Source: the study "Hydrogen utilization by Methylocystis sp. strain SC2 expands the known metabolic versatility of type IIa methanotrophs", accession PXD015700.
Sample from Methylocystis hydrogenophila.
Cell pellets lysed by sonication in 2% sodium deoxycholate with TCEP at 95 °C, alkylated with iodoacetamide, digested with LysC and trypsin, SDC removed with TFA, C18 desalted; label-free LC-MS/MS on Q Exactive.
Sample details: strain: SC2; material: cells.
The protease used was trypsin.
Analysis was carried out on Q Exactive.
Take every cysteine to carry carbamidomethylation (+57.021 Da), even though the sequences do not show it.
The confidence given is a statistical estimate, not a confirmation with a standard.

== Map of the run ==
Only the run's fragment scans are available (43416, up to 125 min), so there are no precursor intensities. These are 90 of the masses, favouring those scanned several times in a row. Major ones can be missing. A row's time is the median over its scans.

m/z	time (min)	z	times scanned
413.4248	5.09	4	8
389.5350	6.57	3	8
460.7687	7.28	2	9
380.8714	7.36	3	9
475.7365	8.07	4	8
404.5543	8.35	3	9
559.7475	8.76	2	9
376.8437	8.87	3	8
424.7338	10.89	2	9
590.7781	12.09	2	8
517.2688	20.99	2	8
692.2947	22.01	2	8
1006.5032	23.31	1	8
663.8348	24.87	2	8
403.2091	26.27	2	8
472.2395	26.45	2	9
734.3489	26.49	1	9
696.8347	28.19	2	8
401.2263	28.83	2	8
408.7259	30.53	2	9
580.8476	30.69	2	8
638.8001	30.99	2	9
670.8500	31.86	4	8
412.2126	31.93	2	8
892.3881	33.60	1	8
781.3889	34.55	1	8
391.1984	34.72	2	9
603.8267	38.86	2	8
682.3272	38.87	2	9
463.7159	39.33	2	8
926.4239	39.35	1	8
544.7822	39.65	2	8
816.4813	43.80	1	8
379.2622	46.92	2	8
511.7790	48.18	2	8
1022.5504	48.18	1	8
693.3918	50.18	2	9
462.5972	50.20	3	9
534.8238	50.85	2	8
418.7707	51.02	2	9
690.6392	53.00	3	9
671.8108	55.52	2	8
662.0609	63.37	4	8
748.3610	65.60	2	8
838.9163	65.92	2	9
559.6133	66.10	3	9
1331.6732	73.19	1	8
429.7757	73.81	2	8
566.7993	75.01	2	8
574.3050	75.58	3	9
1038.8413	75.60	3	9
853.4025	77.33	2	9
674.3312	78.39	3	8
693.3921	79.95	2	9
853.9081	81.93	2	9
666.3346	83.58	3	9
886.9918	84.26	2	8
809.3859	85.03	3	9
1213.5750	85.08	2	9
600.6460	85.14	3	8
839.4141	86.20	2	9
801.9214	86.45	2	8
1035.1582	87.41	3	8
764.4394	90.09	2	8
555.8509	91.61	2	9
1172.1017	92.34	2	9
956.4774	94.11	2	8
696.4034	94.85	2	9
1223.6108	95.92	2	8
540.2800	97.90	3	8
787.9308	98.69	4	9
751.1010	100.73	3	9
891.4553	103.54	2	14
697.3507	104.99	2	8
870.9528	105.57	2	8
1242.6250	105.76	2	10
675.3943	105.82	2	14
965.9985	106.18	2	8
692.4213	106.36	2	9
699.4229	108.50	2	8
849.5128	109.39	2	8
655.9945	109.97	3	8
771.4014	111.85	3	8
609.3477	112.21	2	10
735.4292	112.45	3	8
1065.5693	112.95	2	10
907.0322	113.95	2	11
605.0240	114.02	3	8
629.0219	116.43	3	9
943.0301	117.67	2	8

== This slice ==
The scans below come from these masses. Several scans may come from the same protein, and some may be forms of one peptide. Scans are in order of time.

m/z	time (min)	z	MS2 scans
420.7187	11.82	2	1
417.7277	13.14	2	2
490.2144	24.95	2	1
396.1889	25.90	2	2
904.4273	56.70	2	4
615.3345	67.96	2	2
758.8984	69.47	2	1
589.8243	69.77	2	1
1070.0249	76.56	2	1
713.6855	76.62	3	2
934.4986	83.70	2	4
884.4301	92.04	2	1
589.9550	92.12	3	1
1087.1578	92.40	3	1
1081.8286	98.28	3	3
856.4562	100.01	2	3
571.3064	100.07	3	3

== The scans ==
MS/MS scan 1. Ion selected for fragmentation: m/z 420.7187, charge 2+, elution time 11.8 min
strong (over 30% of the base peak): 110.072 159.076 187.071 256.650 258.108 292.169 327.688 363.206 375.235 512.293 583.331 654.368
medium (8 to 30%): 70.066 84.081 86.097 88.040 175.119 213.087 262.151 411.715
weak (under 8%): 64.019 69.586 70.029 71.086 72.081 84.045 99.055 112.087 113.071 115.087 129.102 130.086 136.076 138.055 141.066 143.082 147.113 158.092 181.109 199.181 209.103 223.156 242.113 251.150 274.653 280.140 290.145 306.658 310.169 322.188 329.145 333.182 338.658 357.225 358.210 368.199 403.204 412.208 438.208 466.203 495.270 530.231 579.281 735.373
Top candidate: DAAAHLSR
Probability correct: 99%
Source protein: Probable cytosol aminopeptidase (pepA, A0ABX6EDY8, Methylocystis rosea)
Fragment matches: Imm-L/I 86.097; a1 88.040; Imm-H 110.072; Imm-R-NH3 112.087; int AA-CO 115.087; int AA 143.082; y1-NH3 158.092; a2 159.076; y1 175.119; int AH-CO 181.109; b2 187.071; int AH 209.103; int HL-CO 223.156; int HL 251.150; y4++ 256.650; b3 258.108; y2 262.151; int AAH 280.140; b6++ 290.145; y5++ 292.169; int AHL 322.188; y6++ 327.688; b4 329.145; y3-H2O 357.225; y3-NH3 358.210; y7++ 363.206; y3 375.235; parent-H2O++ 411.715; parent-NH3++ 412.208; a5 438.208; b5 466.203; y4-NH3 495.270; y4 512.293; y5 583.331; y6 654.368

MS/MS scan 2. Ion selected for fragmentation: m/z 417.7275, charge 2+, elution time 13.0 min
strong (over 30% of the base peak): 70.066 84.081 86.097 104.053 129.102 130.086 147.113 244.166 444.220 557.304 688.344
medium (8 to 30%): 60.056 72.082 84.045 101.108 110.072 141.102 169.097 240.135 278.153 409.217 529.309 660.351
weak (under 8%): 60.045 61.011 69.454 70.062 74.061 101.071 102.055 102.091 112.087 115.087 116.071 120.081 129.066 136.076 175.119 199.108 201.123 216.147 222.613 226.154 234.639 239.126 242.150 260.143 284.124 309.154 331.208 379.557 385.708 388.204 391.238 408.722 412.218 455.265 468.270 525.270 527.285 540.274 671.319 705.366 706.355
Top candidate: RASELMK
Probability correct: 70%
Source protein: Probable cytosol aminopeptidase (pepA, A0ABX6EDY8, Methylocystis rosea), if the peptide is right
Fragment matches: Imm-S 60.045; Imm-E-H2O 84.045; Imm-K-NH3 84.081; Imm-L/I 86.097; Imm-K 101.108; Imm-E 102.055; Imm-M 104.053; Imm-R-NH3 112.087; y1-H2O 129.102; y1-NH3 130.086; y1 147.113; b4++ 222.613; y2-H2O 260.143; y2 278.153; y3 391.238; parent-H2O++ 408.722; parent-NH3++ 409.217; b4 444.220; a5 529.309; b5-NH3 540.274; b5 557.304; a6 660.351; b6-NH3 671.319; b6 688.344

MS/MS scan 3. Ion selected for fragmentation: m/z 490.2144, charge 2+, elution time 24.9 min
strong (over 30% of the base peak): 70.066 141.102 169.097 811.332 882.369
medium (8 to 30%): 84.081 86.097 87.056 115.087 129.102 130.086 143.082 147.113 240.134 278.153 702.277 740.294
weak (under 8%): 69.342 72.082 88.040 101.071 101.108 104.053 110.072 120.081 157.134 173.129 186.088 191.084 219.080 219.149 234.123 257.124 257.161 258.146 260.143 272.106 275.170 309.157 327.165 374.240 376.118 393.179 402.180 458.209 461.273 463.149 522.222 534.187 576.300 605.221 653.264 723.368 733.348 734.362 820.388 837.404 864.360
Top candidate: PAASMEDMK
Probability correct: 99%
Source protein: Probable cytosol aminopeptidase (pepA, A0ABX6EDY8, Methylocystis rosea)
Fragment matches: Imm-P 70.066; Imm-K-NH3 84.081; Imm-D 88.040; Imm-K 101.108; Imm-M 104.053; int AA-CO 115.087; y1-H2O 129.102; y1-NH3 130.086; a2 141.102; int AA 143.082; y1 147.113; b2 169.097; int SM-CO 191.084; int SM 219.080; b3 240.134; y2-H2O 260.143; y2 278.153; b4-H2O 309.157; b4 327.165; int MED 376.118; y3 393.179; b5 458.209; int SMED 463.149; y4 522.222; y5 653.264; b7 702.277; y6 740.294; y7 811.332; y8-H2O 864.360; y8 882.369

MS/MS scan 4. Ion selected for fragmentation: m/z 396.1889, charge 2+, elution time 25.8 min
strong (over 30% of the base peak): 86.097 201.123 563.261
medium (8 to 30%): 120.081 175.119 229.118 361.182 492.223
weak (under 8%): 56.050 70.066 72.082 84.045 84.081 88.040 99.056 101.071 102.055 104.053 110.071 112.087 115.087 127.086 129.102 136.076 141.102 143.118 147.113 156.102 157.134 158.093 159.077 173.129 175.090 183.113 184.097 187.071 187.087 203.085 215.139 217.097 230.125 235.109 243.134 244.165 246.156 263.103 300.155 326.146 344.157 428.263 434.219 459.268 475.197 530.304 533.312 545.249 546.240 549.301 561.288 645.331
Top candidate: DLAMGER
Probability correct: 90%
Source protein: Probable cytosol aminopeptidase (pepA, A0ABX6EDY8, Methylocystis rosea)
Fragment matches: Imm-E-H2O 84.045; Imm-L/I 86.097; a1 88.040; Imm-E 102.055; Imm-M 104.053; Imm-R-NH3 112.087; y1-NH3 158.093; int GE-CO 159.077; int AM-CO 175.090; y1 175.119; int GE 187.071; a2 201.123; int AM 203.085; b2 229.118; b3 300.155; y3-NH3 344.157; y3 361.182; y4-NH3 475.197; y4 492.223; y5-H2O 545.249; y5 563.261

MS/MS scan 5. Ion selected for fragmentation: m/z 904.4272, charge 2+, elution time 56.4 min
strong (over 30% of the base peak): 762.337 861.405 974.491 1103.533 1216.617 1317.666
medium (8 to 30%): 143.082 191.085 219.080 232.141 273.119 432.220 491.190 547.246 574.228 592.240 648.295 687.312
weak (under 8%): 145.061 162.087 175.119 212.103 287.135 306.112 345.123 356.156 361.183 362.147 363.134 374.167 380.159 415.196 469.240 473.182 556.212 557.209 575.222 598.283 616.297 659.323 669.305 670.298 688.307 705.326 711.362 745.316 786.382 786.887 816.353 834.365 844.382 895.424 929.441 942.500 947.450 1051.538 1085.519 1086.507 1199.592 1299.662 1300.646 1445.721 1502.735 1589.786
Top candidate: SMSGQTIEIVNTDAEGR
Probability correct: 99%
Source protein: Probable cytosol aminopeptidase (pepA, A0ABX6EDY8, Methylocystis rosea)
Fragment matches: int SG 145.061; y1 175.119; a2 191.085; b2 219.080; y2 232.141; int SGQ 273.119; int GQT 287.135; b3 306.112; b4-H2O 345.123; y3 361.183; b4 363.134; int SGQT 374.167; y4-NH3 415.196; y4 432.220; b5-H2O 473.182; b5 491.190; y5 547.246; b6-H2O 574.228; b6 592.240; y6 648.295; b7-H2O 687.312; b7 705.326; y7-NH3 745.316; y7 762.337; y15-H2O++ 786.382; y15-H2O++ iso1 786.887; b8-H2O 816.353; b8 834.365; y8-NH3 844.382; y8 861.405; parent-H2O++ 895.424; b9-H2O 929.441; b9 947.450; y9 974.491; y10-H2O 1085.519; y10-NH3 1086.507; y10 1103.533; y11-NH3 1199.592; y11 1216.617; y12-H2O 1299.662; y12-NH3 1300.646; y12 1317.666; y13 1445.721; y14 1502.735; y15 1589.786

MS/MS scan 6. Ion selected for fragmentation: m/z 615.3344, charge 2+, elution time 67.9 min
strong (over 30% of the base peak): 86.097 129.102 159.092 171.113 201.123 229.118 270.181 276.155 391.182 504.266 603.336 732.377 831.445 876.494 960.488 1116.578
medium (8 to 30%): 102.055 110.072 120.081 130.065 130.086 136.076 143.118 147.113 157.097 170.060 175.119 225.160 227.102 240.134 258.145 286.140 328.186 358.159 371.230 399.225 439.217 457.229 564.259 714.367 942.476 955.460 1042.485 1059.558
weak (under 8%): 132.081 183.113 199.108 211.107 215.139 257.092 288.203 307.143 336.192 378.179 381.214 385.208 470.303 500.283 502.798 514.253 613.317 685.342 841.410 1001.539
Top candidate: LGVEVEVLDEK
Probability correct: 99%
Source protein: Probable cytosol aminopeptidase (pepA, A0ABX6EDY8, Methylocystis rosea)
Fragment matches: Imm-L/I 86.097; Imm-E 102.055; y1-H2O 129.102; y1-NH3 130.086; a2 143.118; y1 147.113; int GV 157.097; b2 171.113; int VE-CO 201.123; int VE-H2O 211.107; int VE 229.118; y2-H2O 258.145; b3 270.181; y2 276.155; int GVE 286.140; int VEV 328.186; int EVE 358.159; a4 371.230; b4-H2O 381.214; int GVEV 385.208; y3 391.182; b4 399.225; int VEVE 457.229; y4 504.266; y5 603.336; y6-H2O 714.367; y6 732.377; y7 831.445; y8-H2O 942.476; y8 960.488; y9 1059.558; y10 1116.578

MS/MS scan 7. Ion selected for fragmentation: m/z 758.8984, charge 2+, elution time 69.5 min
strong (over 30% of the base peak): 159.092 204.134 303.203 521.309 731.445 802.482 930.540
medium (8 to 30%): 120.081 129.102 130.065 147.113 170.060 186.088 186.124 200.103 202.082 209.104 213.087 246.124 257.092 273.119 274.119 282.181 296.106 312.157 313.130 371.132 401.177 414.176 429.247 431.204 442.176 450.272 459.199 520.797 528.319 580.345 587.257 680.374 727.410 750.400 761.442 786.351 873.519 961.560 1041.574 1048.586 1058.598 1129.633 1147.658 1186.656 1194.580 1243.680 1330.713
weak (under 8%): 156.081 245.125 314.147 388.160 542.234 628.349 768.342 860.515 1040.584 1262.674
Top candidate: WSGGAQGAAPLAFVGK
Probability correct: 99%
Source protein: Probable cytosol aminopeptidase (pepA, A0ABX6EDY8, Methylocystis rosea)
Fragment matches: Imm-F 120.081; y1-H2O 129.102; y1 147.113; Imm-W 159.092; int QG 186.088; y2-H2O 186.124; int AQ 200.103; int SGG 202.082; y2 204.134; a2 246.124; int SGGA 273.119; b2 274.119; int APL 282.181; y3 303.203; b3-H2O 313.130; int GGAQ 314.147; b4 388.160; int PLAF 429.247; a5 431.204; y4 450.272; b5 459.199; y5 521.309; int PLAFV 528.319; b6 587.257; y7 731.445; b9-H2O 768.342; b9 786.351; y8 802.482; y9 873.519; y10 930.540; y11-NH3 1041.574; y11 1058.598; y12 1129.633; y13 1186.656; y14 1243.680; y15 1330.713

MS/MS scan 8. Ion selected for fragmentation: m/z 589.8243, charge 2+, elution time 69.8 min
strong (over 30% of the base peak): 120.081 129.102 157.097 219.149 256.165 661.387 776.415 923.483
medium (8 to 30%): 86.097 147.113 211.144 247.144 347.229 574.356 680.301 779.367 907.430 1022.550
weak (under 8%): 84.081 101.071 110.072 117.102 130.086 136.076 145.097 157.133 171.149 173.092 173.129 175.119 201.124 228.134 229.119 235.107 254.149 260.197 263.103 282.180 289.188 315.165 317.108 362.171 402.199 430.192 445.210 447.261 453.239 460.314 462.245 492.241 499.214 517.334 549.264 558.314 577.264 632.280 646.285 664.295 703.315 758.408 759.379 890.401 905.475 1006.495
Top candidate: GVVFDSGGISIK
Probability correct: 99%
Source protein: Probable cytosol aminopeptidase (pepA, A0ABX6EDY8, Methylocystis rosea)
Fragment matches: Imm-K-NH3 84.081; Imm-L/I 86.097; Imm-F 120.081; a2 129.102; y1-NH3 130.086; y1 147.113; b2 157.097; int IS-CO 173.129; int IS 201.124; int VF-CO 219.149; int GGI 228.134; int FD-CO 235.107; int VF 247.144; b3 256.165; y2 260.197; int FD 263.103; int SGGI 315.165; int DSGG 317.108; y3 347.229; int VFD 362.171; y9-H2O++ 453.239; y4 460.314; y9++ 462.245; y5 517.334; y6 574.356; y7 661.387; y8-H2O 758.408; y8 776.415; y9-H2O 905.475; y9 923.483; y10 1022.550

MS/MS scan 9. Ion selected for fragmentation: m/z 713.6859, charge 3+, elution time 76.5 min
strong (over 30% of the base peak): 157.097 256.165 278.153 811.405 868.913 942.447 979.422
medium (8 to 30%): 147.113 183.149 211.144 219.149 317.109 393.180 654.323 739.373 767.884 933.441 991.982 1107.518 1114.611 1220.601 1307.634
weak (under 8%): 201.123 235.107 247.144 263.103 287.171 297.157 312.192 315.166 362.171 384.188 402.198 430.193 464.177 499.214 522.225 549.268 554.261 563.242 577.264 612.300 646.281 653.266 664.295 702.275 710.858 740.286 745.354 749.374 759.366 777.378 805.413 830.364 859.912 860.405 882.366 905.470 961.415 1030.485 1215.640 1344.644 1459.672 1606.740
Compared with scan 8, the neutral mass is about 960.40 Da heavier. Recurring here: that scan's b2, b3 and y1. Shifted by that mass, divided by the ion's charge: scan 8's y2 to 1220.601 (y11 here), y3 to 1307.634 (y12 here), y9++ to 942.447 (y18++ here).
Top candidate: GVVFDSGGISIKPAASMEDMK
Probability correct: 99%
Source protein: Probable cytosol aminopeptidase (pepA, A0ABX6EDY8, Methylocystis rosea)
Fragment matches: y1 147.113; b2 157.097; int IS 201.123; int VF-CO 219.149; int FD-CO 235.107; int VF 247.144; b3 256.165; int FD 263.103; y2 278.153; int SGGI 315.166; int DSGG 317.109; int VFD 362.171; y3 393.180; y4 522.225; y10++ 554.261; y5 653.266; y12++ 654.323; y13++ 710.858; y14++ 739.373; y15-NH3++ 759.366; y15++ 767.884; y16++ 811.405; y17-H2O++ 859.912; y17-NH3++ 860.405; y17++ 868.913; y8 882.366; y18-H2O++ 933.441; y18++ 942.447; y9-H2O 961.415; y9 979.422; y19++ 991.982; y10 1107.518; y11 1220.601; y12 1307.634

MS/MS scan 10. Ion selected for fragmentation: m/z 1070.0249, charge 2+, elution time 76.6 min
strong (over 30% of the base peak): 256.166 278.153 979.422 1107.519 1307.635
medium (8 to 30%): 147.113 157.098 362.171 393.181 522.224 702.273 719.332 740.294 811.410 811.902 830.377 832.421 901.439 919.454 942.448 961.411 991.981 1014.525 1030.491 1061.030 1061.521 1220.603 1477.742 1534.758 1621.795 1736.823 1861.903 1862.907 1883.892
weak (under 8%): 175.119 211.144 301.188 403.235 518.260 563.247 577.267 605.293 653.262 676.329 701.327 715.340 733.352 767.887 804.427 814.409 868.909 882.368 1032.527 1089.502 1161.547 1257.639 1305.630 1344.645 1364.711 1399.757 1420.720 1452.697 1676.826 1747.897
The same neutral mass as scan 9, at another charge and at about the same time. The peaks in common include that scan's y9, y10, y11, y12, y15++, y17++, y18++ and y19++.
Top candidate: GVVFDSGGISIKPAASMEDMK
Probability correct: 99%
Source protein: Probable cytosol aminopeptidase (pepA, A0ABX6EDY8, Methylocystis rosea)
Fragment matches: y1 147.113; b2 157.098; b3 256.166; y2 278.153; int VFD 362.171; y3 393.181; b4 403.235; b5 518.260; y4 522.224; b6 605.293; y5 653.262; b8-H2O 701.327; b8 719.332; y6 740.294; y15++ 767.887; a9 804.427; b9-H2O 814.409; b9 832.421; y17++ 868.909; y8 882.368; b10-H2O 901.439; b10 919.454; y18++ 942.448; y9-H2O 961.411; y9 979.422; y19++ 991.981; b11-H2O 1014.525; parent-H2O++ 1061.030; parent-NH3++ 1061.521; y10-H2O 1089.502; y10 1107.519; y11 1220.603; y12 1307.635; b15 1399.757; y13 1420.720; y14 1477.742; y15 1534.758; y16 1621.795; y17 1736.823; b19 1861.903; b19 iso1 1862.907; y18 1883.892

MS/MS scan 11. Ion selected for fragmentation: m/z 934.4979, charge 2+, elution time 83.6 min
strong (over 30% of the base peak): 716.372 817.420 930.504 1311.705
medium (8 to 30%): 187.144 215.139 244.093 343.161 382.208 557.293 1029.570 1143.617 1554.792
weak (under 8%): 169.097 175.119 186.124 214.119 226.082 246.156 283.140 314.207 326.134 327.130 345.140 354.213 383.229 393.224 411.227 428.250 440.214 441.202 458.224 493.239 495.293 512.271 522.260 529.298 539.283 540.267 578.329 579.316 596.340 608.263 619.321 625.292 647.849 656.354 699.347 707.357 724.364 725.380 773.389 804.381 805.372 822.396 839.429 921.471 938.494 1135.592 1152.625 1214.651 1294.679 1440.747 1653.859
Top candidate: TLVNEPANVLTPPEFAR
Probability correct: 99%
Source protein: Probable cytosol aminopeptidase (pepA, A0ABX6EDY8, Methylocystis rosea)
Fragment matches: int PA 169.097; y1 175.119; int VN-CO 186.124; a2 187.144; int VN 214.119; b2 215.139; int NE-H2O 226.082; int NE 244.093; y2 246.156; int PAN 283.140; b3 314.207; int VNE 343.161; int PANV 382.208; y3 393.224; b4-NH3 411.227; b4 428.250; int VNEP 440.214; int PANVL 495.293; a5 529.298; b5-H2O 539.283; b5-NH3 540.267; b5 557.293; int PANVLT 596.340; y5 619.321; y12-NH3++ 647.849; y12++ 656.354; y6-NH3 699.347; y6 716.372; b7 725.380; y7 817.420; b8-NH3 822.396; b8 839.429; b9-NH3 921.471; y8 930.504; b9 938.494; y9 1029.570; b11-NH3 1135.592; y10 1143.617; b11 1152.625; y11 1214.651; y12-NH3 1294.679; y12 1311.705; y13 1440.747; y14 1554.792; y15 1653.859

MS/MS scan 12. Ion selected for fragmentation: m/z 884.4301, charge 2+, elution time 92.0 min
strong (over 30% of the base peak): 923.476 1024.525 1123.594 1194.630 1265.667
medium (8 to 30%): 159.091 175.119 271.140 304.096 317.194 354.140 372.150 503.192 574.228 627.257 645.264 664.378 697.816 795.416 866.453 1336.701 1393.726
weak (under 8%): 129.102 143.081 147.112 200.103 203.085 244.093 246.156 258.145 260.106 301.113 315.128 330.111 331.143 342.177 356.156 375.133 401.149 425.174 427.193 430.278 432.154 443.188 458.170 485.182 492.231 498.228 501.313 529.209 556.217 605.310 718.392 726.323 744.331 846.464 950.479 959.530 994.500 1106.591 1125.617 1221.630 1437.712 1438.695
Top candidate: GDMAGAAAVTGAMYAIAAR
Probability correct: 99%
Source protein: Probable cytosol aminopeptidase (pepA, A0ABX6EDY8, Methylocystis rosea)
Fragment matches: int AA 143.081; y1 175.119; int AGA 200.103; int MA 203.085; y2 246.156; int VTG 258.145; int MAG 260.106; int AGAA 271.140; b3 304.096; y3 317.194; int MAGA 331.143; b4 375.133; y4 430.278; b5 432.154; b6-H2O 485.182; y5 501.313; b6 503.192; b7-H2O 556.217; b7 574.228; b8-H2O 627.257; b8 645.264; y6 664.378; b9-H2O 726.323; b9 744.331; y7 795.416; y8 866.453; y9 923.476; y10 1024.525; y11 1123.594; y12 1194.630; y13 1265.667; y14 1336.701; y15 1393.726

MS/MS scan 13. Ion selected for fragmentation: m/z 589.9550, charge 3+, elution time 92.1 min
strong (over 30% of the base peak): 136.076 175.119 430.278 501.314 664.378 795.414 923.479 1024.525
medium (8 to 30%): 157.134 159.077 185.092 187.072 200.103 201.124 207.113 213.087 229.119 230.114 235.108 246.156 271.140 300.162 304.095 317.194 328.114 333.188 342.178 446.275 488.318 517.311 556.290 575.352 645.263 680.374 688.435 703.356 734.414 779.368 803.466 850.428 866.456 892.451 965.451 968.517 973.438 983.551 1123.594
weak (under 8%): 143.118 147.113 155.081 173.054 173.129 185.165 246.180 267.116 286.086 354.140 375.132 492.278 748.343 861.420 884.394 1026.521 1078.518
The same neutral mass as scan 12, in a different charge state and at about the same time. The peaks in common include scan 12's y4, y5, y6, y7, y8, y9, y10 and y11.
Top candidate: GDMAGAAAVTGAMYAIAAR
Probability correct: 99%
Source protein: Probable cytosol aminopeptidase (pepA, A0ABX6EDY8, Methylocystis rosea)
Fragment matches: Imm-Y 136.076; int TG 159.077; b2 173.054; int VT-CO 173.129; y1 175.119; int AGA 200.103; int VT 201.124; int YA-CO 207.113; int TGA 230.114; int YA 235.108; y2 246.156; int AGAA 271.140; b3-H2O 286.086; b3 304.095; y3 317.194; b4 375.132; y4 430.278; y5 501.314; b8 645.263; y6 664.378; y7 795.414; y8 866.456; b11-H2O 884.394; y9 923.479; b12 973.438; y10 1024.525; y11 1123.594
Likely interfering peptide: DPDFFAFYR [z=2] - b2 213.087; b3 328.114; y4 556.290; y5 703.356; y6 850.428; y7 965.451

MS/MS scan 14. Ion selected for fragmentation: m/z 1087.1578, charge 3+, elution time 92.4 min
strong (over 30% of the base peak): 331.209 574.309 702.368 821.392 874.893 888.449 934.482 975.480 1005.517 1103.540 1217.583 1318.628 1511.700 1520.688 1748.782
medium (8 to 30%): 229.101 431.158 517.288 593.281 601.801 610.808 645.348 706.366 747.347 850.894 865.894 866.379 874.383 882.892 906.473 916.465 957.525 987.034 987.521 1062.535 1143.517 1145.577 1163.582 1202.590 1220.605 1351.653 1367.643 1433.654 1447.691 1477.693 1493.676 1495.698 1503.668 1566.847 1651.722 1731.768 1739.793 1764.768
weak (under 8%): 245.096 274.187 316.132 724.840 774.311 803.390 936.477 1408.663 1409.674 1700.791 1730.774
Top candidate: TPWAHLDIAGTGM[Oxidation]GSPMSDTNQSWGAGWGVR
Probability correct: 60%
Could also be: TPWAHLDIAGTGMGSPM[Oxidation]SDTNQSWGAGWGVR (40%)
The doubt is over which residue is modified.
Source protein: Probable cytosol aminopeptidase (pepA, A0ABX6EDY8, Methylocystis rosea)
Fragment matches for the leading candidate: int PM 229.101; y2 274.187; int SPM 316.132; y3 331.209; int PMSD 431.158; y4 517.288; y5 574.309; b5 593.281; b12-H2O++ 601.801; b12++ 610.808; y6 645.348; y7 702.368; b6 706.366; b15-H2O++ 747.347; b7-H2O 803.390; b7 821.392; y16-H2O++ 865.894; y16-NH3++ 866.379; y16++ 874.893; y8 888.449; b8-H2O 916.465; b8 934.482; y9 975.480; b9 1005.517; b10 1062.535; y10 1103.540; b11-H2O 1145.577; b11 1163.582; b12-H2O 1202.590; y11 1217.583; b12 1220.605; y12 1318.628; b13 1367.643; y13 1433.654; b15-CH4SO 1447.691; y14-NH3 1503.668; b15 1511.700; y14 1520.688; y15 1651.722; y16-H2O 1730.774; y16-NH3 1731.768; b17 1739.793; y16 1748.782

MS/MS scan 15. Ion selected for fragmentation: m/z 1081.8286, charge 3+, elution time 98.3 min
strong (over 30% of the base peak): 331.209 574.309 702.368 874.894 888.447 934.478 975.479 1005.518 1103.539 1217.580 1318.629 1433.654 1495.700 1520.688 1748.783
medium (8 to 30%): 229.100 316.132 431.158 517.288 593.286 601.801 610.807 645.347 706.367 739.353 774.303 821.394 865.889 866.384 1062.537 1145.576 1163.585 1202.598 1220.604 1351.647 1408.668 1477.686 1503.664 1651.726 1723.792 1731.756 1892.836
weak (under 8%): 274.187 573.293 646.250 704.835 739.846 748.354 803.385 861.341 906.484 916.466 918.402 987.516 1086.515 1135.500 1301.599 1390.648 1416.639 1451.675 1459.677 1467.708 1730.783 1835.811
Top candidate: TPWAHLDIAGTGMGSPMSDTNQSWGAGWGVR
Probability correct: 99%
Source protein: Probable cytosol aminopeptidase (pepA, A0ABX6EDY8, Methylocystis rosea)
Fragment matches: int PM 229.100; y2 274.187; int SPM 316.132; y3 331.209; int PMSD 431.158; y4 517.288; b11-H2O++ 573.293; y5 574.309; b5 593.286; b12-H2O++ 601.801; b12++ 610.807; y6 645.347; int PMSDTN 646.250; y7 702.368; b14++ 704.835; b6 706.367; b15-H2O++ 739.353; b15++ 748.354; b7-H2O 803.385; b7 821.394; y16-H2O++ 865.889; y16-NH3++ 866.384; y16++ 874.894; y8 888.447; a8 906.484; b8-H2O 916.466; y17++ 918.402; b8 934.478; y9 975.479; b9 1005.518; b10 1062.537; y10-NH3 1086.515; y10 1103.539; b11-H2O 1145.576; b11 1163.585; b12-H2O 1202.598; y11 1217.580; b12 1220.604; y12-NH3 1301.599; y12 1318.629; b13 1351.647; b14-H2O 1390.648; b14 1408.668; y13-NH3 1416.639; y13 1433.654; a15 1467.708; b15-H2O 1477.686; b15 1495.700; y14-NH3 1503.664; y14 1520.688; y15 1651.726; b17 1723.792; y16-H2O 1730.783; y16-NH3 1731.756; y16 1748.783; y17 1835.811; y18 1892.836

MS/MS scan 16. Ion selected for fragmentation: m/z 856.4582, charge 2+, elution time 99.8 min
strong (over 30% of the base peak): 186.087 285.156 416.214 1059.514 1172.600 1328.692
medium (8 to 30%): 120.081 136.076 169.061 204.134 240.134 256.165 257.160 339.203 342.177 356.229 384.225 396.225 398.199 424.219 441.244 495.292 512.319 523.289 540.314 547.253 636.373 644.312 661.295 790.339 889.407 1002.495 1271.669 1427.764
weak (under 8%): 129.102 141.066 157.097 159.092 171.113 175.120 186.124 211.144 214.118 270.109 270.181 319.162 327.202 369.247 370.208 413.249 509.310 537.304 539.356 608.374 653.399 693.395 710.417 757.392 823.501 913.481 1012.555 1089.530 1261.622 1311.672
Top candidate: ANVVGVLGLVENMPDGK
Probability correct: 99%
Source protein: Probable cytosol aminopeptidase (pepA, A0ABX6EDY8, Methylocystis rosea)
Fragment matches: y1-H2O 129.102; int VG 157.097; b2-NH3 169.061; int LG 171.113; b2 186.087; y2-H2O 186.124; y2 204.134; int NV 214.118; int VVG 256.165; a3 257.160; int PDG 270.109; int GVL 270.181; b3 285.156; y3 319.162; int GVLG 327.202; a4 356.229; int VGVL 369.247; int NVVG 370.208; b4 384.225; y4-H2O 398.199; a5 413.249; y4 416.214; b5-NH3 424.219; b5 441.244; a6 512.319; b6-NH3 523.289; b6 540.314; y5 547.253; b7-NH3 636.373; b7 653.399; y6 661.295; b8-NH3 693.395; b8 710.417; y7 790.339; b9 823.501; y8 889.407; y9 1002.495; y10 1059.514; y11 1172.600; y12 1271.669; y13-NH3 1311.672; y13 1328.692; y14 1427.764

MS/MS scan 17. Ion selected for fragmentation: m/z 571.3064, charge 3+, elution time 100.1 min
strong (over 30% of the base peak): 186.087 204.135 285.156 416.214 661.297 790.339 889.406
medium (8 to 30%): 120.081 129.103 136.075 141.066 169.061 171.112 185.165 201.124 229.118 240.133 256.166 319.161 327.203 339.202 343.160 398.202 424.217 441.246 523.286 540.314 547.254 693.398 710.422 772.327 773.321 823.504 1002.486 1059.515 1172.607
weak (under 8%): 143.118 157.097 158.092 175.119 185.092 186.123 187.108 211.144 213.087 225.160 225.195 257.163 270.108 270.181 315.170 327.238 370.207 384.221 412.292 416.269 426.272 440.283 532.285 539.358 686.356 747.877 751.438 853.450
The same neutral mass as scan 16, in a different charge state and at about the same time. The peaks in common include that scan's y4, y5, y6, y7, y8, y9, y10 and y11.
Top candidate: ANVVGVLGLVENMPDGK
Probability correct: 99%
Source protein: Probable cytosol aminopeptidase (pepA, A0ABX6EDY8, Methylocystis rosea)
Fragment matches: y1-H2O 129.103; int LG-CO 143.118; int VG 157.097; a2 158.092; b2-NH3 169.061; int LG 171.112; int PD-CO 185.092; b2 186.087; y2-H2O 186.123; y2-NH3 187.108; int VE-CO 201.124; y2 204.135; int PD 213.087; int VE 229.118; int VVG 256.166; a3 257.163; int PDG 270.108; int GVL 270.181; b3 285.156; y3 319.161; int GVLG 327.203; int VEN 343.160; int NVVG 370.207; b4 384.221; y4-H2O 398.202; y4 416.214; b5-NH3 424.217; b5 441.246; b6-NH3 523.286; b6 540.314; y5 547.254; y6 661.297; b8-NH3 693.398; b8 710.422; y7-H2O 772.327; y7-NH3 773.321; y7 790.339; b9 823.504; y8 889.406; y9 1002.486; y10 1059.515; y11 1172.607

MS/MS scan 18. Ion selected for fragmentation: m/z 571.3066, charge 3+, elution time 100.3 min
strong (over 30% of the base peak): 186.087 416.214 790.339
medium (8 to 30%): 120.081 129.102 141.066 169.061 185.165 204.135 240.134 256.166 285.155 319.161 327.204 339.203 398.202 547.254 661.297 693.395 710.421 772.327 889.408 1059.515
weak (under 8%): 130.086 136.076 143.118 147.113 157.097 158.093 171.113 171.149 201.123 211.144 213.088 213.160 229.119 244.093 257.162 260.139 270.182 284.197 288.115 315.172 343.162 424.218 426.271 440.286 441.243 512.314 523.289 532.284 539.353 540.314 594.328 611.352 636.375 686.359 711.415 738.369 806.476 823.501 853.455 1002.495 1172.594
The same precursor as scan 17 and at about the same time. Recurring here: that scan's y4, y5, y6, y7, y8, y9, y10 and y11.
Top candidate: ANVVGVLGLVENMPDGK
Probability correct: 99%
Source protein: Probable cytosol aminopeptidase (pepA, A0ABX6EDY8, Methylocystis rosea)
Fragment matches: y1-H2O 129.102; y1-NH3 130.086; int LG-CO 143.118; y1 147.113; int VG 157.097; a2 158.093; b2-NH3 169.061; int LG 171.113; int VL-CO 185.165; b2 186.087; int VE-CO 201.123; y2 204.135; int PD 213.088; int VL 213.160; int VE 229.119; int EN 244.093; int VVG 256.166; a3 257.162; int GVL 270.182; int LGL 284.197; b3 285.155; y3 319.161; int GVLG 327.204; int VEN 343.162; y4-H2O 398.202; y4 416.214; b5-NH3 424.218; b5 441.243; b6-NH3 523.289; b6 540.314; y5 547.254; b7-NH3 636.375; y6 661.297; b8-NH3 693.395; b8 710.421; y7-H2O 772.327; y7 790.339; b9-NH3 806.476; b9 823.501; y8 889.408; y9 1002.495; y10 1059.515; y11 1172.594

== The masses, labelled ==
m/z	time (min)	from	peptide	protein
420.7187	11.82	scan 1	DAAAHLSR	pepA
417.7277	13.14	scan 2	RASELMK (uncertain)	pepA, if the peptide is right
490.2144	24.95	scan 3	PAASMEDMK	pepA
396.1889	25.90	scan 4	DLAMGER	pepA
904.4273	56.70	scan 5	SMSGQTIEIVNTDAEGR	pepA
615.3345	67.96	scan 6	LGVEVEVLDEK	pepA
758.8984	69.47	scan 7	WSGGAQGAAPLAFVGK	pepA
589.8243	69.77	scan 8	GVVFDSGGISIK	pepA
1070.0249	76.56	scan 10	GVVFDSGGISIKPAASMEDMK	pepA
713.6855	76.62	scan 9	GVVFDSGGISIKPAASMEDMK	pepA
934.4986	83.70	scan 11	TLVNEPANVLTPPEFAR	pepA
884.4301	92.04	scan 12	GDMAGAAAVTGAMYAIAAR	pepA
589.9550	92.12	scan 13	GDMAGAAAVTGAMYAIAAR	pepA
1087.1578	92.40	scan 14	TPWAHLDIAGTGM[Oxidation]GSPMSDTNQSWGAGWGVR (site uncertain)	pepA
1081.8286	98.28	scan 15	TPWAHLDIAGTGMGSPMSDTNQSWGAGWGVR	pepA
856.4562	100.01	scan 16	ANVVGVLGLVENMPDGK	pepA
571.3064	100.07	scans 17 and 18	ANVVGVLGLVENMPDGK	pepA

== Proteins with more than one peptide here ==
- Scans 1, 3, 4, 5, 6, 7, 8, 9, 10, 11, 12, 13, 14, 15, 16, 17 and 18: 12 peptides of Probable cytosol aminopeptidase (pepA, A0ABX6EDY8, Methylocystis rosea). These scans cover residues 38-44, 51-58, 205-221, 229-239, 267-322, 326-342, 352-368 and 474-504 of its 516 residues. Scan 2 may belong here too.